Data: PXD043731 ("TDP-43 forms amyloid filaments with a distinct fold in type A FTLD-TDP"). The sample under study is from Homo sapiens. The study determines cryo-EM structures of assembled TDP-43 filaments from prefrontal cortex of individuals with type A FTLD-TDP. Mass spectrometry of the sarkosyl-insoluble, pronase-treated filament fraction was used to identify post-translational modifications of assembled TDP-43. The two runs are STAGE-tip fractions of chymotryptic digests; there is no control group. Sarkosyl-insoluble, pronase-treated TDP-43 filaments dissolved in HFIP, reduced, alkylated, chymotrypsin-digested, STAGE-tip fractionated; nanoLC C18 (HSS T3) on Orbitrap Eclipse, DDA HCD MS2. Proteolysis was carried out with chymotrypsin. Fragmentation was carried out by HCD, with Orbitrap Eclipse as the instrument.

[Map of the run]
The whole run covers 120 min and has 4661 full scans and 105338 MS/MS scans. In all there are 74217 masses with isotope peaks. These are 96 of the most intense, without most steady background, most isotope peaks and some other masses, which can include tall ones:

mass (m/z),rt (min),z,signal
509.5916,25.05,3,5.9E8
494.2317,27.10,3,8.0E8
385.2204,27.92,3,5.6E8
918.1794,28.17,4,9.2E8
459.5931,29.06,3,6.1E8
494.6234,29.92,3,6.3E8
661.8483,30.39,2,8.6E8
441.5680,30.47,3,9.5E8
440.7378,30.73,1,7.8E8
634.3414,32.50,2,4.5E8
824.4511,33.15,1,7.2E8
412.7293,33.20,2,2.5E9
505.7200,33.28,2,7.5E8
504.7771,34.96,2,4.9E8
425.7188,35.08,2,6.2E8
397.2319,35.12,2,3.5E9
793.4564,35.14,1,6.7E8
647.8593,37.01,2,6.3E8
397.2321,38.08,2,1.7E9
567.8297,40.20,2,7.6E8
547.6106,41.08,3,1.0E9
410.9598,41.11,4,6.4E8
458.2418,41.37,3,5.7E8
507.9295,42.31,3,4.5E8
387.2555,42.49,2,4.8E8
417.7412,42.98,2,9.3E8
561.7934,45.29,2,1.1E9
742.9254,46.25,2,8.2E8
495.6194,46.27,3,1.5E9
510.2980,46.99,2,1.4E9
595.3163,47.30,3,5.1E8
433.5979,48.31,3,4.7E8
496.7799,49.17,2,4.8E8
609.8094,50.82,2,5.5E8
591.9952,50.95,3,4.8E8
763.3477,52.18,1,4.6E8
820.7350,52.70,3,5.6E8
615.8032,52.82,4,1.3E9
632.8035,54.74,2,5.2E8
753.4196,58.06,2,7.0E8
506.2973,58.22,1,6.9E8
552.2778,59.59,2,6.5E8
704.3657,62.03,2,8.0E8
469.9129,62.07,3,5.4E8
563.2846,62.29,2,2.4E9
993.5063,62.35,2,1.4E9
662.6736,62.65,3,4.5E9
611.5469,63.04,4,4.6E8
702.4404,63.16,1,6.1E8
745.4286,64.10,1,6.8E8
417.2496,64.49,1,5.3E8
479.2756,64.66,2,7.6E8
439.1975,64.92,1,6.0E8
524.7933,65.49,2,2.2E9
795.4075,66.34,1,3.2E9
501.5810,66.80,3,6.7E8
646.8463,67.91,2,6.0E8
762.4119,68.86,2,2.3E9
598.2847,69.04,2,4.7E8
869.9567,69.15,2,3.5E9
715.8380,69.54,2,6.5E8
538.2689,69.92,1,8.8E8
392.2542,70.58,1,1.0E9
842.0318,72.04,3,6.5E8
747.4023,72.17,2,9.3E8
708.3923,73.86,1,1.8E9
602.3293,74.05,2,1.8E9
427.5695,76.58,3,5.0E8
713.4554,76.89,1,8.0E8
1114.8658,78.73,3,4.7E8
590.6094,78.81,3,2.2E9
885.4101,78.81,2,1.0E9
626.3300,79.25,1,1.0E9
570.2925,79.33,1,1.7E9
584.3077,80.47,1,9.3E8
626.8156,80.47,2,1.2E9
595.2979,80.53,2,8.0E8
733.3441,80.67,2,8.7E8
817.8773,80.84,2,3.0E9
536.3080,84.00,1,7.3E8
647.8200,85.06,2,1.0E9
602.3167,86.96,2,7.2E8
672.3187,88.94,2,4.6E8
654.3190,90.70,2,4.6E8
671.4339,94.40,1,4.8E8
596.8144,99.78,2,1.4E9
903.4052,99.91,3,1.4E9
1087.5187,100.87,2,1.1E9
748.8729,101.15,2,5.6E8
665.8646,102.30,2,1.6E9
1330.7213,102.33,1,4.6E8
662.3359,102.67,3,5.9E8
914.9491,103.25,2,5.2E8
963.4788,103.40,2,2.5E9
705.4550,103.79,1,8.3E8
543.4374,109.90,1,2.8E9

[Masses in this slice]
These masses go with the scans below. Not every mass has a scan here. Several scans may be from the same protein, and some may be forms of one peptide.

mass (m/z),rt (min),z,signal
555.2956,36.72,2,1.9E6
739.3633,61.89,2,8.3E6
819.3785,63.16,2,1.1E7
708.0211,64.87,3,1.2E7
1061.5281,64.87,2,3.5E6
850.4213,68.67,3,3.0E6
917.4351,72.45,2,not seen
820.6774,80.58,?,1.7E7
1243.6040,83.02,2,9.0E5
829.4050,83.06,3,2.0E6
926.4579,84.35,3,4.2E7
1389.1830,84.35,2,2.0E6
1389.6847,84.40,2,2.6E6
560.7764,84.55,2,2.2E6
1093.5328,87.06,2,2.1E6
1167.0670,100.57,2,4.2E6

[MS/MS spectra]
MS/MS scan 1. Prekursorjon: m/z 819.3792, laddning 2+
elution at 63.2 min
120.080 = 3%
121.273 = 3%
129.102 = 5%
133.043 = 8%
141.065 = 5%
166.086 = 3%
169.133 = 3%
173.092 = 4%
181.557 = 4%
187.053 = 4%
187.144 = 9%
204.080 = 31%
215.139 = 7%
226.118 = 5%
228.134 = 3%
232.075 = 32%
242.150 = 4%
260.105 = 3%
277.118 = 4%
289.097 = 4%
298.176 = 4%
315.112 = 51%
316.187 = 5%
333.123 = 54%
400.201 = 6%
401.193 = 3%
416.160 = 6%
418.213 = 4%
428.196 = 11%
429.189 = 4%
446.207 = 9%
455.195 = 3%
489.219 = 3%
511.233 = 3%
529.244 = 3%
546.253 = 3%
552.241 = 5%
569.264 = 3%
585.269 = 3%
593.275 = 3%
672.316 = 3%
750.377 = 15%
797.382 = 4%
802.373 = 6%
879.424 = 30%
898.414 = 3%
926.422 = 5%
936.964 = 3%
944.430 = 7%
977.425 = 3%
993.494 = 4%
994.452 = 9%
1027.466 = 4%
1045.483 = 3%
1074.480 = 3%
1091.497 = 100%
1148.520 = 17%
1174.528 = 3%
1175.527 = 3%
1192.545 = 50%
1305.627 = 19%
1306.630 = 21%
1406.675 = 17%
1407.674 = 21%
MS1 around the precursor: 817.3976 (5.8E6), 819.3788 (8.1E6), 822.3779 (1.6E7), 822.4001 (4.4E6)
First choice: C[Carbamidomethyl]ATITPDEARVEEF
Chance of being right: 99%
Assigned peaks: {"y1": 166.086, "y6": 750.377, "y7": 879.424, "y8": 994.452, "y9": 1091.497, "y9^2+": 546.253, "y10": 1192.545, "y11": 1305.627, "y12": 1406.675, "b2": 232.075, "b3": 333.123, "b4": 446.207, "b12^2+": 672.316, "y2-H2O": 277.118, "y8-NH3": 977.425, "y8-NH3^2+": 489.219, "y9-NH3": 1074.480, "y10-H2O": 1174.528, "y10-NH3": 1175.527, "b3-H2O": 315.112, "b4-H2O": 428.196, "b5-H2O": 529.244, "a1": 133.043, "a2": 204.080, "a4": 418.213, "AT internal": 173.092, "TI-CO internal": 187.144, "TI internal": 215.139, "TIT-H2O internal": 298.176, "TIT internal": 316.187, "PDEAR internal": 569.264, "F immonium": 120.080, "y11 iso1": 1306.630, "y12 iso1": 1407.674}

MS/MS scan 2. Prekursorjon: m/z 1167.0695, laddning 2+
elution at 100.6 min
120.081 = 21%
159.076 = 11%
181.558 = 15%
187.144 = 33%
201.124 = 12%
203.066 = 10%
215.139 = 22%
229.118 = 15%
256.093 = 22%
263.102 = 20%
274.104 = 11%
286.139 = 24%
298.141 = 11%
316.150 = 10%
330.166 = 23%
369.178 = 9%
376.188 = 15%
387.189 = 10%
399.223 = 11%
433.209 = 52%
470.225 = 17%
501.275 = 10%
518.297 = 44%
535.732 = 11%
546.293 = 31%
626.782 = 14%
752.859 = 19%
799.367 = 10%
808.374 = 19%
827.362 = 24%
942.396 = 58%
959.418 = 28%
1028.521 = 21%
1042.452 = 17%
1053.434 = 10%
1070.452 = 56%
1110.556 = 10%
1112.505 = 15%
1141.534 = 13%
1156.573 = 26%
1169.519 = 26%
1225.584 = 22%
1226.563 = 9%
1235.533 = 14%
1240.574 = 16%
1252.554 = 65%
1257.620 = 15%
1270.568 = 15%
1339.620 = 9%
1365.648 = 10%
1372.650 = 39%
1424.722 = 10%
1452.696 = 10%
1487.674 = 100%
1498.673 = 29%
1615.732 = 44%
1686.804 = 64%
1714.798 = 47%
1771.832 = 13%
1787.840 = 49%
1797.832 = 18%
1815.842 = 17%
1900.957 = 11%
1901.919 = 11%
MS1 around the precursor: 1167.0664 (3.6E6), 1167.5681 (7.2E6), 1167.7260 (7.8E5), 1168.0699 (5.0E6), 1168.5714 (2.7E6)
First choice: FDLGLPNRDQTDDQVTIDSAL
Chance of being right: 99%
Assigned peaks: {"y16": 1787.840, "b2": 263.102, "b3": 376.188, "b4": 433.209, "b5": 546.293, "b9": 1028.521, "b10": 1156.573, "b11": 1257.620, "b12": 1372.650, "b13": 1487.674, "b14": 1615.732, "b14^2+": 808.374, "b15": 1714.798, "b16": 1815.842, "y4-H2O": 387.189, "b14-H2O^2+": 799.367, "b16-H2O": 1797.832, "a5": 518.297, "a15": 1686.804, "DSA-H2O internal": 256.093, "DSA internal": 274.104, "DLG internal": 286.139, "IDS-H2O internal": 298.141, "IDS internal": 316.150, "TID internal": 330.166, "DLGL internal": 399.223, "F immonium": 120.081}

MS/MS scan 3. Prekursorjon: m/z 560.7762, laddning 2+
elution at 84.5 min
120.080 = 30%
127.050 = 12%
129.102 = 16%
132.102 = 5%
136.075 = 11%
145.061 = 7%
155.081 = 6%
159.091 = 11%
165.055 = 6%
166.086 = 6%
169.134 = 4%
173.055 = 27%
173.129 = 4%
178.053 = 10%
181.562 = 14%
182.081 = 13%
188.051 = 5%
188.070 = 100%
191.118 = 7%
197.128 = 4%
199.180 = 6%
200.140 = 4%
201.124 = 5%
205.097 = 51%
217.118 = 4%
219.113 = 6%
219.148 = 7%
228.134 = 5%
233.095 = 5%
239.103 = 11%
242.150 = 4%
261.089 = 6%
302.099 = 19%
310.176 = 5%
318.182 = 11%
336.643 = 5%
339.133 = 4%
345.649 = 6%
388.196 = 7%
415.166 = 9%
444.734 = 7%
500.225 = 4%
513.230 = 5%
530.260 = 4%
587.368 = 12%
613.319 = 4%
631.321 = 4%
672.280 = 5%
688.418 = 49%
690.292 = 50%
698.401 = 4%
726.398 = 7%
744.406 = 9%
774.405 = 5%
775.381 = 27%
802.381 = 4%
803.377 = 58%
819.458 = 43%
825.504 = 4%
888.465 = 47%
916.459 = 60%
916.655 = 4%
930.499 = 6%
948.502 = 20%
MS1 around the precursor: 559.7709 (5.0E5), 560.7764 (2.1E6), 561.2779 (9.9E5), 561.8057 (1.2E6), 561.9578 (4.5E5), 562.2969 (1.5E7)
First choice: GDEMTRIIW
Chance of being right: 99%
Assigned peaks: {"y1": 205.097, "y2": 318.182, "y4": 587.368, "y5": 688.418, "y6": 819.458, "y7": 948.502, "b2": 173.055, "b3": 302.099, "b6": 690.292, "b6^2+": 345.649, "b7": 803.377, "b8": 916.459, "y7-H2O": 930.499, "b6-H2O": 672.280, "b6-H2O^2+": 336.643, "a2": 145.061, "a7": 775.381, "a8": 888.465, "MT internal": 233.095, "EM internal": 261.089, "W immonium": 159.091}

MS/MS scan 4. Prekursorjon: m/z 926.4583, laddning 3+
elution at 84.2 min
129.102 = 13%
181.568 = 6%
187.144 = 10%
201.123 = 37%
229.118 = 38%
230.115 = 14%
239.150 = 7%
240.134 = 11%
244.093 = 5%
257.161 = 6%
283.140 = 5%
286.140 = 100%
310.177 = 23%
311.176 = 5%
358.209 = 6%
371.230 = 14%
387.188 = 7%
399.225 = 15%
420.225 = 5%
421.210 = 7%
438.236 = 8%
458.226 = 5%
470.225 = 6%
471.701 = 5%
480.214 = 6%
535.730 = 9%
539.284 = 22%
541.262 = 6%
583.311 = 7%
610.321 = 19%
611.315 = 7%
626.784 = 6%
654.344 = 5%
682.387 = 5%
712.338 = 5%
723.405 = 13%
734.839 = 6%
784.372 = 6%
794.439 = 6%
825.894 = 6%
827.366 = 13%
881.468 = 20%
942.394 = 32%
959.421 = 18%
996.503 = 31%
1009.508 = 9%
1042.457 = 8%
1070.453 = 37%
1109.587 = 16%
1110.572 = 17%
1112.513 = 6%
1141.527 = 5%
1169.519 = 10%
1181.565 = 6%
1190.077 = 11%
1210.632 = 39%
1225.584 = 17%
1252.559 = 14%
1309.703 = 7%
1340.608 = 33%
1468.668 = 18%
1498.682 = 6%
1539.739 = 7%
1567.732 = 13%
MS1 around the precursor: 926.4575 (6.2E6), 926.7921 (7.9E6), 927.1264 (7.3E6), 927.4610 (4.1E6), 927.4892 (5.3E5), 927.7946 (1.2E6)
First choice: DLGLPNRDQTDDQVTIDSALATQKY
Chance of being right: 99%
Assigned peaks: {"y2": 310.177, "y3": 438.236, "y4": 539.284, "y6": 723.405, "y7": 794.439, "y8": 881.468, "y9": 996.503, "y10": 1109.587, "y11": 1210.632, "y12": 1309.703, "y21^2+": 1190.077, "b2": 229.118, "b3": 286.140, "b4": 399.225, "b6": 610.321, "b9": 1009.508, "b11": 1225.584, "b12": 1340.608, "b13": 1468.668, "b13^2+": 734.839, "b14": 1567.732, "b14^2+": 784.372, "y3-H2O": 420.225, "y3-NH3": 421.210, "y21-NH3^2+": 1181.565, "b15-H2O^2+": 825.894, "a2": 201.123, "a4": 371.230, "a14": 1539.739, "QT internal": 230.115, "DQ internal": 244.093, "QK internal": 257.161, "TQK internal": 358.209, "IDSA internal": 387.188, "PNRDQT internal": 712.338}

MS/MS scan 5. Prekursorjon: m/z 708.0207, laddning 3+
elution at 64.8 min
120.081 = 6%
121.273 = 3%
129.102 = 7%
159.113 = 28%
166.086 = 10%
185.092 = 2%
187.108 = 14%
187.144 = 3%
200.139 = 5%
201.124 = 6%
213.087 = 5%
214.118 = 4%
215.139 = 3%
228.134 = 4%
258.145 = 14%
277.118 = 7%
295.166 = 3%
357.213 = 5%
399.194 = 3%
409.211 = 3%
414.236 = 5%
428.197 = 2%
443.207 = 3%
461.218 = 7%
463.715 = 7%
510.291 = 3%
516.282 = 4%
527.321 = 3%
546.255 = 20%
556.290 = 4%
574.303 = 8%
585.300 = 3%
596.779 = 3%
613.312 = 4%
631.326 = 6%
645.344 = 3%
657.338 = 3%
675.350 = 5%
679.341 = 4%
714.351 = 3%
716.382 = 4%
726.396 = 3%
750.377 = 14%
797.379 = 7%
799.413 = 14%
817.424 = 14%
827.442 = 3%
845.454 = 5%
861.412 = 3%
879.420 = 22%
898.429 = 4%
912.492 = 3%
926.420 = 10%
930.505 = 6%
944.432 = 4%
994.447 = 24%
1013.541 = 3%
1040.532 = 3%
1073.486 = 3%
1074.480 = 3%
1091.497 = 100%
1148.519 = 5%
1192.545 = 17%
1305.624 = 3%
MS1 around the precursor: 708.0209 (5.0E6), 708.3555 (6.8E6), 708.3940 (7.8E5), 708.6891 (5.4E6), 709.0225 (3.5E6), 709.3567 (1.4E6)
Relative to scan 1, the neutral mass is about 484.30 Da heavier. The peaks in common include scan 1's y1, y6, y7, y8, y9, y9^2+, y10 and y11. Shifted by that mass: scan 1's b2 to 716.382 (b7 here), b3 to 817.424 (b8 here), b4 to 930.505 (b9 here).
First choice: SVAVKC[Carbamidomethyl]ATITPDEARVEEF
Chance of being right: 99%
Assigned peaks: {"y1": 166.086, "y5": 679.341, "y6": 750.377, "y7": 879.420, "y8": 994.447, "y9": 1091.497, "y9^2+": 546.255, "y10": 1192.545, "y10^2+": 596.779, "y11": 1305.624, "b2": 187.108, "b3": 258.145, "b4": 357.213, "b6": 645.344, "b7": 716.382, "b8": 817.424, "b8^2+": 409.211, "b9": 930.505, "b10^2+": 516.282, "y2-H2O": 277.118, "y7-H2O": 861.412, "y9-H2O": 1073.486, "y9-NH3": 1074.480, "b8-H2O": 799.413, "b9-H2O": 912.492, "b10-H2O": 1013.541, "b11-NH3^2+": 556.290, "b12-H2O^2+": 613.312, "a2": 159.113, "PD-CO internal": 185.092, "TI-CO internal": 187.144, "PD internal": 213.087, "TI internal": 215.139, "KC[Carbamidomethyl]AT internal": 461.218, "F immonium": 120.081}

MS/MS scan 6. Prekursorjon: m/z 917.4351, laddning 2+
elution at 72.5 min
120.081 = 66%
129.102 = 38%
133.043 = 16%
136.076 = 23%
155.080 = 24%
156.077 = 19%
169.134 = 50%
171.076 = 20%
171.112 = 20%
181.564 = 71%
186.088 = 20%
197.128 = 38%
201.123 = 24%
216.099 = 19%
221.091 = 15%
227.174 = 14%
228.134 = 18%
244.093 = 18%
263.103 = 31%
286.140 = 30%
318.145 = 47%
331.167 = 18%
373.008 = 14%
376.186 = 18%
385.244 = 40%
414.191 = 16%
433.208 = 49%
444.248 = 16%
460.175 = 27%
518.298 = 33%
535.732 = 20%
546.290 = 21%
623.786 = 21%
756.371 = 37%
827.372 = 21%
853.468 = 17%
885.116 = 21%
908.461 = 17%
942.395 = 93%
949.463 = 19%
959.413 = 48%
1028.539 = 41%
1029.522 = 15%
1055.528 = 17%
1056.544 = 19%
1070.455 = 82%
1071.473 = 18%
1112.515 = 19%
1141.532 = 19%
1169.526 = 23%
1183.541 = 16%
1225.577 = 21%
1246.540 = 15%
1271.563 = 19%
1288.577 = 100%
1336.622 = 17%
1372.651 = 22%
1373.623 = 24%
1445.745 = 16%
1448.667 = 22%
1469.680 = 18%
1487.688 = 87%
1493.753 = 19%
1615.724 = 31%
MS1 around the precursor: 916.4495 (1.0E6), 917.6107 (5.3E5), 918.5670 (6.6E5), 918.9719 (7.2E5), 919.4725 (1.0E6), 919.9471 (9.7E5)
Relative to scan 2, the neutral mass is about 499.27 Da lighter. Recurring here: that scan's b2, b3, b4, b5, b12, b13 and b14. Moved by the same mass: scan 2's y16 to 1288.577 (y11 here).
First choice: FDLGLPNRDQTDDQVT
Chance of being right: 90%
Assigned peaks: {"y11": 1288.577, "b2": 263.103, "b3": 376.186, "b4": 433.208, "b5": 546.290, "b12": 1372.651, "b13": 1487.688, "b14": 1615.724, "y2-H2O": 201.123, "a5": 518.298, "DLG internal": 286.140, "F immonium": 120.081}

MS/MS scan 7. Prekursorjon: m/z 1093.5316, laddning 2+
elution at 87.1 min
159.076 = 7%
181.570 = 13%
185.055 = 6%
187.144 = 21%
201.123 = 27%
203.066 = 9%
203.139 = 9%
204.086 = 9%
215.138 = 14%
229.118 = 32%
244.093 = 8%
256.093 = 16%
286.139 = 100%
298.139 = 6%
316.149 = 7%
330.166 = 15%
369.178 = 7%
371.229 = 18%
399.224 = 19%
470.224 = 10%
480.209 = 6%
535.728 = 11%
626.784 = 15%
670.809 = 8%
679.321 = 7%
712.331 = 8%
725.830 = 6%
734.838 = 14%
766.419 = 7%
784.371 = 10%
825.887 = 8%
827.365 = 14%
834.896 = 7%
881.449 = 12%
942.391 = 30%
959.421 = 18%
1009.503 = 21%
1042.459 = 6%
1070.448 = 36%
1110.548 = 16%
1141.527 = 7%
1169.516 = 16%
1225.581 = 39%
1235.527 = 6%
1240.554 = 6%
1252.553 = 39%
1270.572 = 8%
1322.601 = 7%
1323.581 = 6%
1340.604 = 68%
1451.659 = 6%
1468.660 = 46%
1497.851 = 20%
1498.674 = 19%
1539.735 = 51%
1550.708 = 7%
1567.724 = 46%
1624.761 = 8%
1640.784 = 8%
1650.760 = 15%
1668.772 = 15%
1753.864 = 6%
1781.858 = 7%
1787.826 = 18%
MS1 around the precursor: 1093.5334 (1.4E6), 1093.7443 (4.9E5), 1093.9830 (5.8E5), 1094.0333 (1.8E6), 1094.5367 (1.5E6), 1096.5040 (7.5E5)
Relative to scan 2, the neutral mass is about 147.08 Da lighter. Recurring here: scan 2's y16. Moved by the same mass: scan 2's b3 to 229.118 (b2 here), b4 to 286.139 (b3 here), b5 to 399.224 (b4 here), b9 to 881.449 (b8 here), b10 to 1009.503 (b9 here).
First choice: DLGLPNRDQTDDQVTIDSAL
Chance of being right: 99%
Assigned peaks: {"y2": 203.139, "y16": 1787.826, "b2": 229.118, "b3": 286.139, "b4": 399.224, "b7": 766.419, "b8": 881.449, "b9": 1009.503, "b10": 1110.548, "b11": 1225.581, "b12": 1340.604, "b12^2+": 670.809, "b13": 1468.660, "b13^2+": 734.838, "b14": 1567.724, "b14^2+": 784.371, "b15": 1668.772, "b15^2+": 834.896, "b16": 1781.858, "b12-H2O": 1322.601, "b12-NH3": 1323.581, "b13-NH3": 1451.659, "b13-H2O^2+": 725.830, "b14-NH3": 1550.708, "b15-H2O": 1650.760, "b15-H2O^2+": 825.887, "a2": 201.123, "a4": 371.229, "a14": 1539.735, "a15": 1640.784, "a16": 1753.864, "SA internal": 159.076, "DS-H2O internal": 185.055, "TI-CO internal": 187.144, "DS internal": 203.066, "TI internal": 215.138, "DQ internal": 244.093, "IDS-H2O internal": 298.139, "IDS internal": 316.149, "TID internal": 330.166, "PNRDQT internal": 712.331}

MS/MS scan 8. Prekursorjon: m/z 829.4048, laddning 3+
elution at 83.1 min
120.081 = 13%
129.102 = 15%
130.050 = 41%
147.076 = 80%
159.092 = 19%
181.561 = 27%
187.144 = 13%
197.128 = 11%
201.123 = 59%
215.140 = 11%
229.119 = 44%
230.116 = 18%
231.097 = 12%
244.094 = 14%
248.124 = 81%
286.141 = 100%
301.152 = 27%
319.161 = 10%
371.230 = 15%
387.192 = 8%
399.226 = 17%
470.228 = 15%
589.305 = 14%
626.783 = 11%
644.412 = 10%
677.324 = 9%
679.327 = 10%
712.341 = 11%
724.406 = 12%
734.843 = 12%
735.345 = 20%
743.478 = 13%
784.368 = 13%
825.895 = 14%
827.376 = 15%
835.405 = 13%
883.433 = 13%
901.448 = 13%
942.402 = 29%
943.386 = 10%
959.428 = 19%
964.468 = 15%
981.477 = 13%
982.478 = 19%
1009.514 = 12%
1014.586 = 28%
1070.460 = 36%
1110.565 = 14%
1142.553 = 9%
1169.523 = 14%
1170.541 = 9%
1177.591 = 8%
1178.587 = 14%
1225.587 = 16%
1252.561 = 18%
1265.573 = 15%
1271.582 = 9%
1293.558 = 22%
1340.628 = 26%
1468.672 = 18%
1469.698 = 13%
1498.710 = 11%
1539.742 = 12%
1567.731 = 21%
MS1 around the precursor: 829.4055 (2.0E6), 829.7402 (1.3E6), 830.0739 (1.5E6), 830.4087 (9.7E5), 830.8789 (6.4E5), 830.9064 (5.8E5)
Relative to scan 4, the neutral mass is about 291.16 Da lighter. Recurring here: that scan's b4, b9, b11, b12, b13, b13^2+, b14 and b14^2+. Shifted by that mass: scan 4's y3 to 147.076 (y1 here), y4 to 248.124 (y2 here).
First choice: DLGLPNRDQTDDQVTIDSALATQ
Chance of being right: 99%
Assigned peaks: {"y1": 147.076, "y2": 248.124, "y3": 319.161, "b2": 229.119, "b3": 286.141, "b4": 399.226, "b9": 1009.514, "b10": 1110.565, "b11": 1225.587, "b12": 1340.628, "b13": 1468.672, "b13^2+": 734.843, "b14": 1567.731, "b14^2+": 784.368, "y1-NH3": 130.050, "y2-H2O": 230.116, "y2-NH3": 231.097, "y3-H2O": 301.152, "y9-H2O": 901.448, "y22-NH3^2+": 1177.591, "b15-H2O^2+": 825.895, "a2": 201.123, "a4": 371.230, "a14": 1539.742, "TI-CO internal": 187.144, "TI-H2O internal": 197.128, "TI internal": 215.140, "DQ internal": 244.094, "IDSA internal": 387.192, "PNRDQT internal": 712.341, "b13^2+ iso1": 735.345}

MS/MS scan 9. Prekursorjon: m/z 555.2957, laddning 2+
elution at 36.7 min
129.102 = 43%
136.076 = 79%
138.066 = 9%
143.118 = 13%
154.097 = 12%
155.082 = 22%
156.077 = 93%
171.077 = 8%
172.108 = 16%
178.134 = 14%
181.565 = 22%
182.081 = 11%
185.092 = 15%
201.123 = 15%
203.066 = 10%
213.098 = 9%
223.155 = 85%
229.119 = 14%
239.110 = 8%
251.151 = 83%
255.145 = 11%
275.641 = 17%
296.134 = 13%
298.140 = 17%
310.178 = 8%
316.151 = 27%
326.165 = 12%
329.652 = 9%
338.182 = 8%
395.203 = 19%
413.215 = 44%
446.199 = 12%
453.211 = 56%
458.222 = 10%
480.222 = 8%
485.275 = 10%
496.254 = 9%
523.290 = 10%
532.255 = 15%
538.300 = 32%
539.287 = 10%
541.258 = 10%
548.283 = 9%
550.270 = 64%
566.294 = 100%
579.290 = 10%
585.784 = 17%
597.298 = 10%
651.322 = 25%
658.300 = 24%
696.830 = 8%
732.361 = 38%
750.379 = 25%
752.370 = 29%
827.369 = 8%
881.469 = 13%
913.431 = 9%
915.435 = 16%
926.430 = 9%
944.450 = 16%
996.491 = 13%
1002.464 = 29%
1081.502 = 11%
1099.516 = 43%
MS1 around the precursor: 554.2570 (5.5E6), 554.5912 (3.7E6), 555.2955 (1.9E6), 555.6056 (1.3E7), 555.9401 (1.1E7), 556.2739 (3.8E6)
Compared with scan 4, the neutral mass is about 1667.78 Da lighter. Recurring here: that scan's y2, y4, y8 and y9.
First choice: IDSALATQKY
Chance of being right: 90%
Assigned peaks: {"y1": 182.081, "y2": 310.178, "y4": 539.287, "y8": 881.469, "y9": 996.491, "b2": 229.119, "b3": 316.151, "b3-H2O": 298.140, "a2": 201.123, "Y immonium": 136.076}

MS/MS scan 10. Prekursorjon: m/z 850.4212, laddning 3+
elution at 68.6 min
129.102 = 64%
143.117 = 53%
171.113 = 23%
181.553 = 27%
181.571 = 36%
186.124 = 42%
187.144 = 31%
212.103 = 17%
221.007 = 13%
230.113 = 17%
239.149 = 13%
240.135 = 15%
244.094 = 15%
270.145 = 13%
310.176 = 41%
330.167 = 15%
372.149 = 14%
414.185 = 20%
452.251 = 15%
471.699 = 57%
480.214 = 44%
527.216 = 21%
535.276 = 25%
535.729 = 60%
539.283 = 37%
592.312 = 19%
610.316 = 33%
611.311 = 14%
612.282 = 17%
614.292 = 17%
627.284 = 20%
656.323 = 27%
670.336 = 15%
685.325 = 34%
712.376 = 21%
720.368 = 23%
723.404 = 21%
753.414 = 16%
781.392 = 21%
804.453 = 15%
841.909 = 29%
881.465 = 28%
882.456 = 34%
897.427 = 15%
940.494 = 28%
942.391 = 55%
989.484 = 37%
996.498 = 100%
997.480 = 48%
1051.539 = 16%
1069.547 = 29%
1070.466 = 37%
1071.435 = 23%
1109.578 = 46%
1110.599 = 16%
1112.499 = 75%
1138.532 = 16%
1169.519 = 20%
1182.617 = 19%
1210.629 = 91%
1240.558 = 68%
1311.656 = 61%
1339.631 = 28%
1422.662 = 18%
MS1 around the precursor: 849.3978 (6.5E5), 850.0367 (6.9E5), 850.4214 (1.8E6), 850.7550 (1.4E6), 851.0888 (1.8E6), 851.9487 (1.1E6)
Compared with scan 4, this peptide measures about 228.11 Da lighter. Shared peaks include that scan's y2, y4, y6, y8, y9, y10 and y11. Moved by the same mass: scan 4's b4 to 171.113 (b2 here), b9 to 781.392 (b7 here), b11 to 997.480 (b9 here), b12 to 1112.499 (b10 here), b13 to 1240.558 (b11 here).
First choice: GLPNRDQTDDQVTIDSALATQKY
Chance of being right: 99%
Assigned peaks: {"y2": 310.176, "y4": 539.283, "y4^2+": 270.145, "y5": 610.316, "y6": 723.404, "y8": 881.465, "y9": 996.498, "y10": 1109.578, "y11": 1210.629, "b2": 171.113, "b7": 781.392, "b8": 882.456, "b9": 997.480, "b10": 1112.499, "b11": 1240.558, "b12": 1339.631, "y5-H2O": 592.312, "b13-H2O": 1422.662, "a2": 143.117, "PN internal": 212.103, "QT internal": 230.113, "DQ internal": 244.094, "TID internal": 330.167}

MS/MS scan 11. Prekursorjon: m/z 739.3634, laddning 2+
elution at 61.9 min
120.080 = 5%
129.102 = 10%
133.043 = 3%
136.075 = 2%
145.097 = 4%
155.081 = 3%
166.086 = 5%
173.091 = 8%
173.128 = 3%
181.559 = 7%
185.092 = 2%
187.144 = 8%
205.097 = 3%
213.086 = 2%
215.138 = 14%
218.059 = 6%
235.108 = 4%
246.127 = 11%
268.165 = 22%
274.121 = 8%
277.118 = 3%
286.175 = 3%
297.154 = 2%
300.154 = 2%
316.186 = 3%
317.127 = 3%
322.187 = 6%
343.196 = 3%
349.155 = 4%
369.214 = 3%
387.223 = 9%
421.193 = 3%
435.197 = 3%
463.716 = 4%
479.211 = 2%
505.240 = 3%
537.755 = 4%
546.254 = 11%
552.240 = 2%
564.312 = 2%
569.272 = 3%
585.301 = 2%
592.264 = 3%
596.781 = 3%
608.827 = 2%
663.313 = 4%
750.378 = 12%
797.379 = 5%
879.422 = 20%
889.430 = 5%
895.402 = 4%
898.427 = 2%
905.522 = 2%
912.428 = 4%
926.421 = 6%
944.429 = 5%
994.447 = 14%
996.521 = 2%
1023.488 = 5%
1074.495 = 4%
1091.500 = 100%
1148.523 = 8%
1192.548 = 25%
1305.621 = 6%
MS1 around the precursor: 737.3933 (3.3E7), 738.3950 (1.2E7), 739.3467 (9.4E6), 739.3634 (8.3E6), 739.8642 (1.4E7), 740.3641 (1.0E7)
Compared with scan 1, the neutral mass is about 160.03 Da lighter. Shared peaks include scan 1's y1, y6, y7, y8, y9, y9^2+, y10 and y11. Moved by the same mass: that scan's b3 to 173.091 (b2 here), b4 to 286.175 (b3 here).
First choice: ATITPDEARVEEF
Chance of being right: 99%
Assigned peaks: {"y1": 166.086, "y6": 750.378, "y7": 879.422, "y8": 994.447, "y9": 1091.500, "y9^2+": 546.254, "y10": 1192.548, "y10^2+": 596.781, "y11": 1305.621, "b2": 173.091, "b3": 286.175, "b4": 387.223, "y2-H2O": 277.118, "b2-H2O": 155.081, "b3-H2O": 268.165, "b4-H2O": 369.214, "a2": 145.097, "PD-CO internal": 185.092, "TI-CO internal": 187.144, "PD internal": 213.086, "TI internal": 215.138, "TIT internal": 316.186, "F immonium": 120.080}

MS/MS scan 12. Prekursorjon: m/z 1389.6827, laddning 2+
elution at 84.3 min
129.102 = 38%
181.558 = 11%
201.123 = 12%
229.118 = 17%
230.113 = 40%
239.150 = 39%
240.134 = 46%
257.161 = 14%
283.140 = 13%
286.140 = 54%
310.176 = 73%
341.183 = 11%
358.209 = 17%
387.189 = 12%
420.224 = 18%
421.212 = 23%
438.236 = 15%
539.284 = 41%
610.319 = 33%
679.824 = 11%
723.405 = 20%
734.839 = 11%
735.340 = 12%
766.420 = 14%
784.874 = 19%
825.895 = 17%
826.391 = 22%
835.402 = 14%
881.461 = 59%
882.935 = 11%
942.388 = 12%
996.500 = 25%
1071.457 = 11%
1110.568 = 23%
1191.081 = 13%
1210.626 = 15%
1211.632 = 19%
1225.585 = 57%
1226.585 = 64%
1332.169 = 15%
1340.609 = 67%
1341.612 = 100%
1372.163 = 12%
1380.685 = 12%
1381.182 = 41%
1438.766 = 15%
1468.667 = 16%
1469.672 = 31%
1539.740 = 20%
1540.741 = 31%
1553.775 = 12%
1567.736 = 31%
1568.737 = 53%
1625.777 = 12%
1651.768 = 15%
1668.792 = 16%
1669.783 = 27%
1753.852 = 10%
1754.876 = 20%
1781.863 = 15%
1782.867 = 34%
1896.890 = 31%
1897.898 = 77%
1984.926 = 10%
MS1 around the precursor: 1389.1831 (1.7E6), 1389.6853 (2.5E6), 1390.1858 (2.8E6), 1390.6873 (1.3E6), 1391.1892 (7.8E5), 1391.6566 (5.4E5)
First choice: DLGLPNRDQTDDQVTIDSALATQKY via the M+1 peak
Chance of being right: 95%
Assigned peaks: {"y2": 310.176, "y3": 438.236, "y4": 539.284, "y6": 723.405, "y9": 996.500, "y11": 1210.626, "b2": 229.118, "b3": 286.140, "b6": 610.319, "b7": 766.420, "b11": 1225.585, "b12": 1340.609, "b13": 1468.667, "b13^2+": 734.839, "b14": 1567.736, "b15": 1668.792, "b16": 1781.863, "b17": 1896.890, "y3-H2O": 420.224, "y3-NH3": 421.212, "b15-NH3": 1651.768, "b15-H2O^2+": 825.895, "b15-NH3^2+": 826.391, "a2": 201.123, "a14": 1539.740, "precursor-NH3^2+": 1380.685, "QT internal": 230.113, "QK internal": 257.161, "TQK internal": 358.209, "IDSA internal": 387.189, "b13^2+ iso1": 735.340, "y11 iso1": 1211.632, "b11 iso1": 1226.585, "b12 iso1": 1341.612, "precursor-NH3^2+ iso1": 1381.182, "b13 iso1": 1469.672, "a14 iso1": 1540.741, "b14 iso1": 1568.737, "b15 iso1": 1669.783, "b16 iso1": 1782.867, "b17 iso1": 1897.898}

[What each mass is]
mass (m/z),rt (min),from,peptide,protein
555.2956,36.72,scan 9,IDSALATQKY,IDH2
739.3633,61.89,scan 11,ATITPDEARVEEF,IDH2
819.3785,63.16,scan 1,C[Carbamidomethyl]ATITPDEARVEEF,IDH2
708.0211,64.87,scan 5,SVAVKC[Carbamidomethyl]ATITPDEARVEEF,IDH2
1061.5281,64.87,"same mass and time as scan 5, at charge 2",SVAVKC[Carbamidomethyl]ATITPDEARVEEF,IDH2
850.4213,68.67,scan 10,GLPNRDQTDDQVTIDSALATQKY,IDH2
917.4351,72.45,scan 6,FDLGLPNRDQTDDQVT,IDH2
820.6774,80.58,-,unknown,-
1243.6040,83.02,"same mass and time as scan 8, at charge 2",DLGLPNRDQTDDQVTIDSALATQ,IDH2
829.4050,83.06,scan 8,DLGLPNRDQTDDQVTIDSALATQ,IDH2
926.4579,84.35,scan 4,DLGLPNRDQTDDQVTIDSALATQKY,IDH2
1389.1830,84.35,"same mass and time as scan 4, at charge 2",DLGLPNRDQTDDQVTIDSALATQKY,IDH2
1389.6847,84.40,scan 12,DLGLPNRDQTDDQVTIDSALATQKY via the M+1 peak,IDH2
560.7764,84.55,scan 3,GDEMTRIIW,IDH2 (or a close relative)
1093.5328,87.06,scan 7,DLGLPNRDQTDDQVTIDSAL,IDH2
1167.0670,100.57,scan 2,FDLGLPNRDQTDDQVTIDSAL,IDH2

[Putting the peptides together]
- Scans 1, 2, 3, 4, 5, 6, 7, 8, 9, 10, 11 and 12: 11 peptides of Isocitrate dehydrogenase [NADP], mitochondrial (IDH2, P48735). These scans cover residues 55-63 and 82-126 of its 452 residues. 1 of the peptides could also come from a close relative.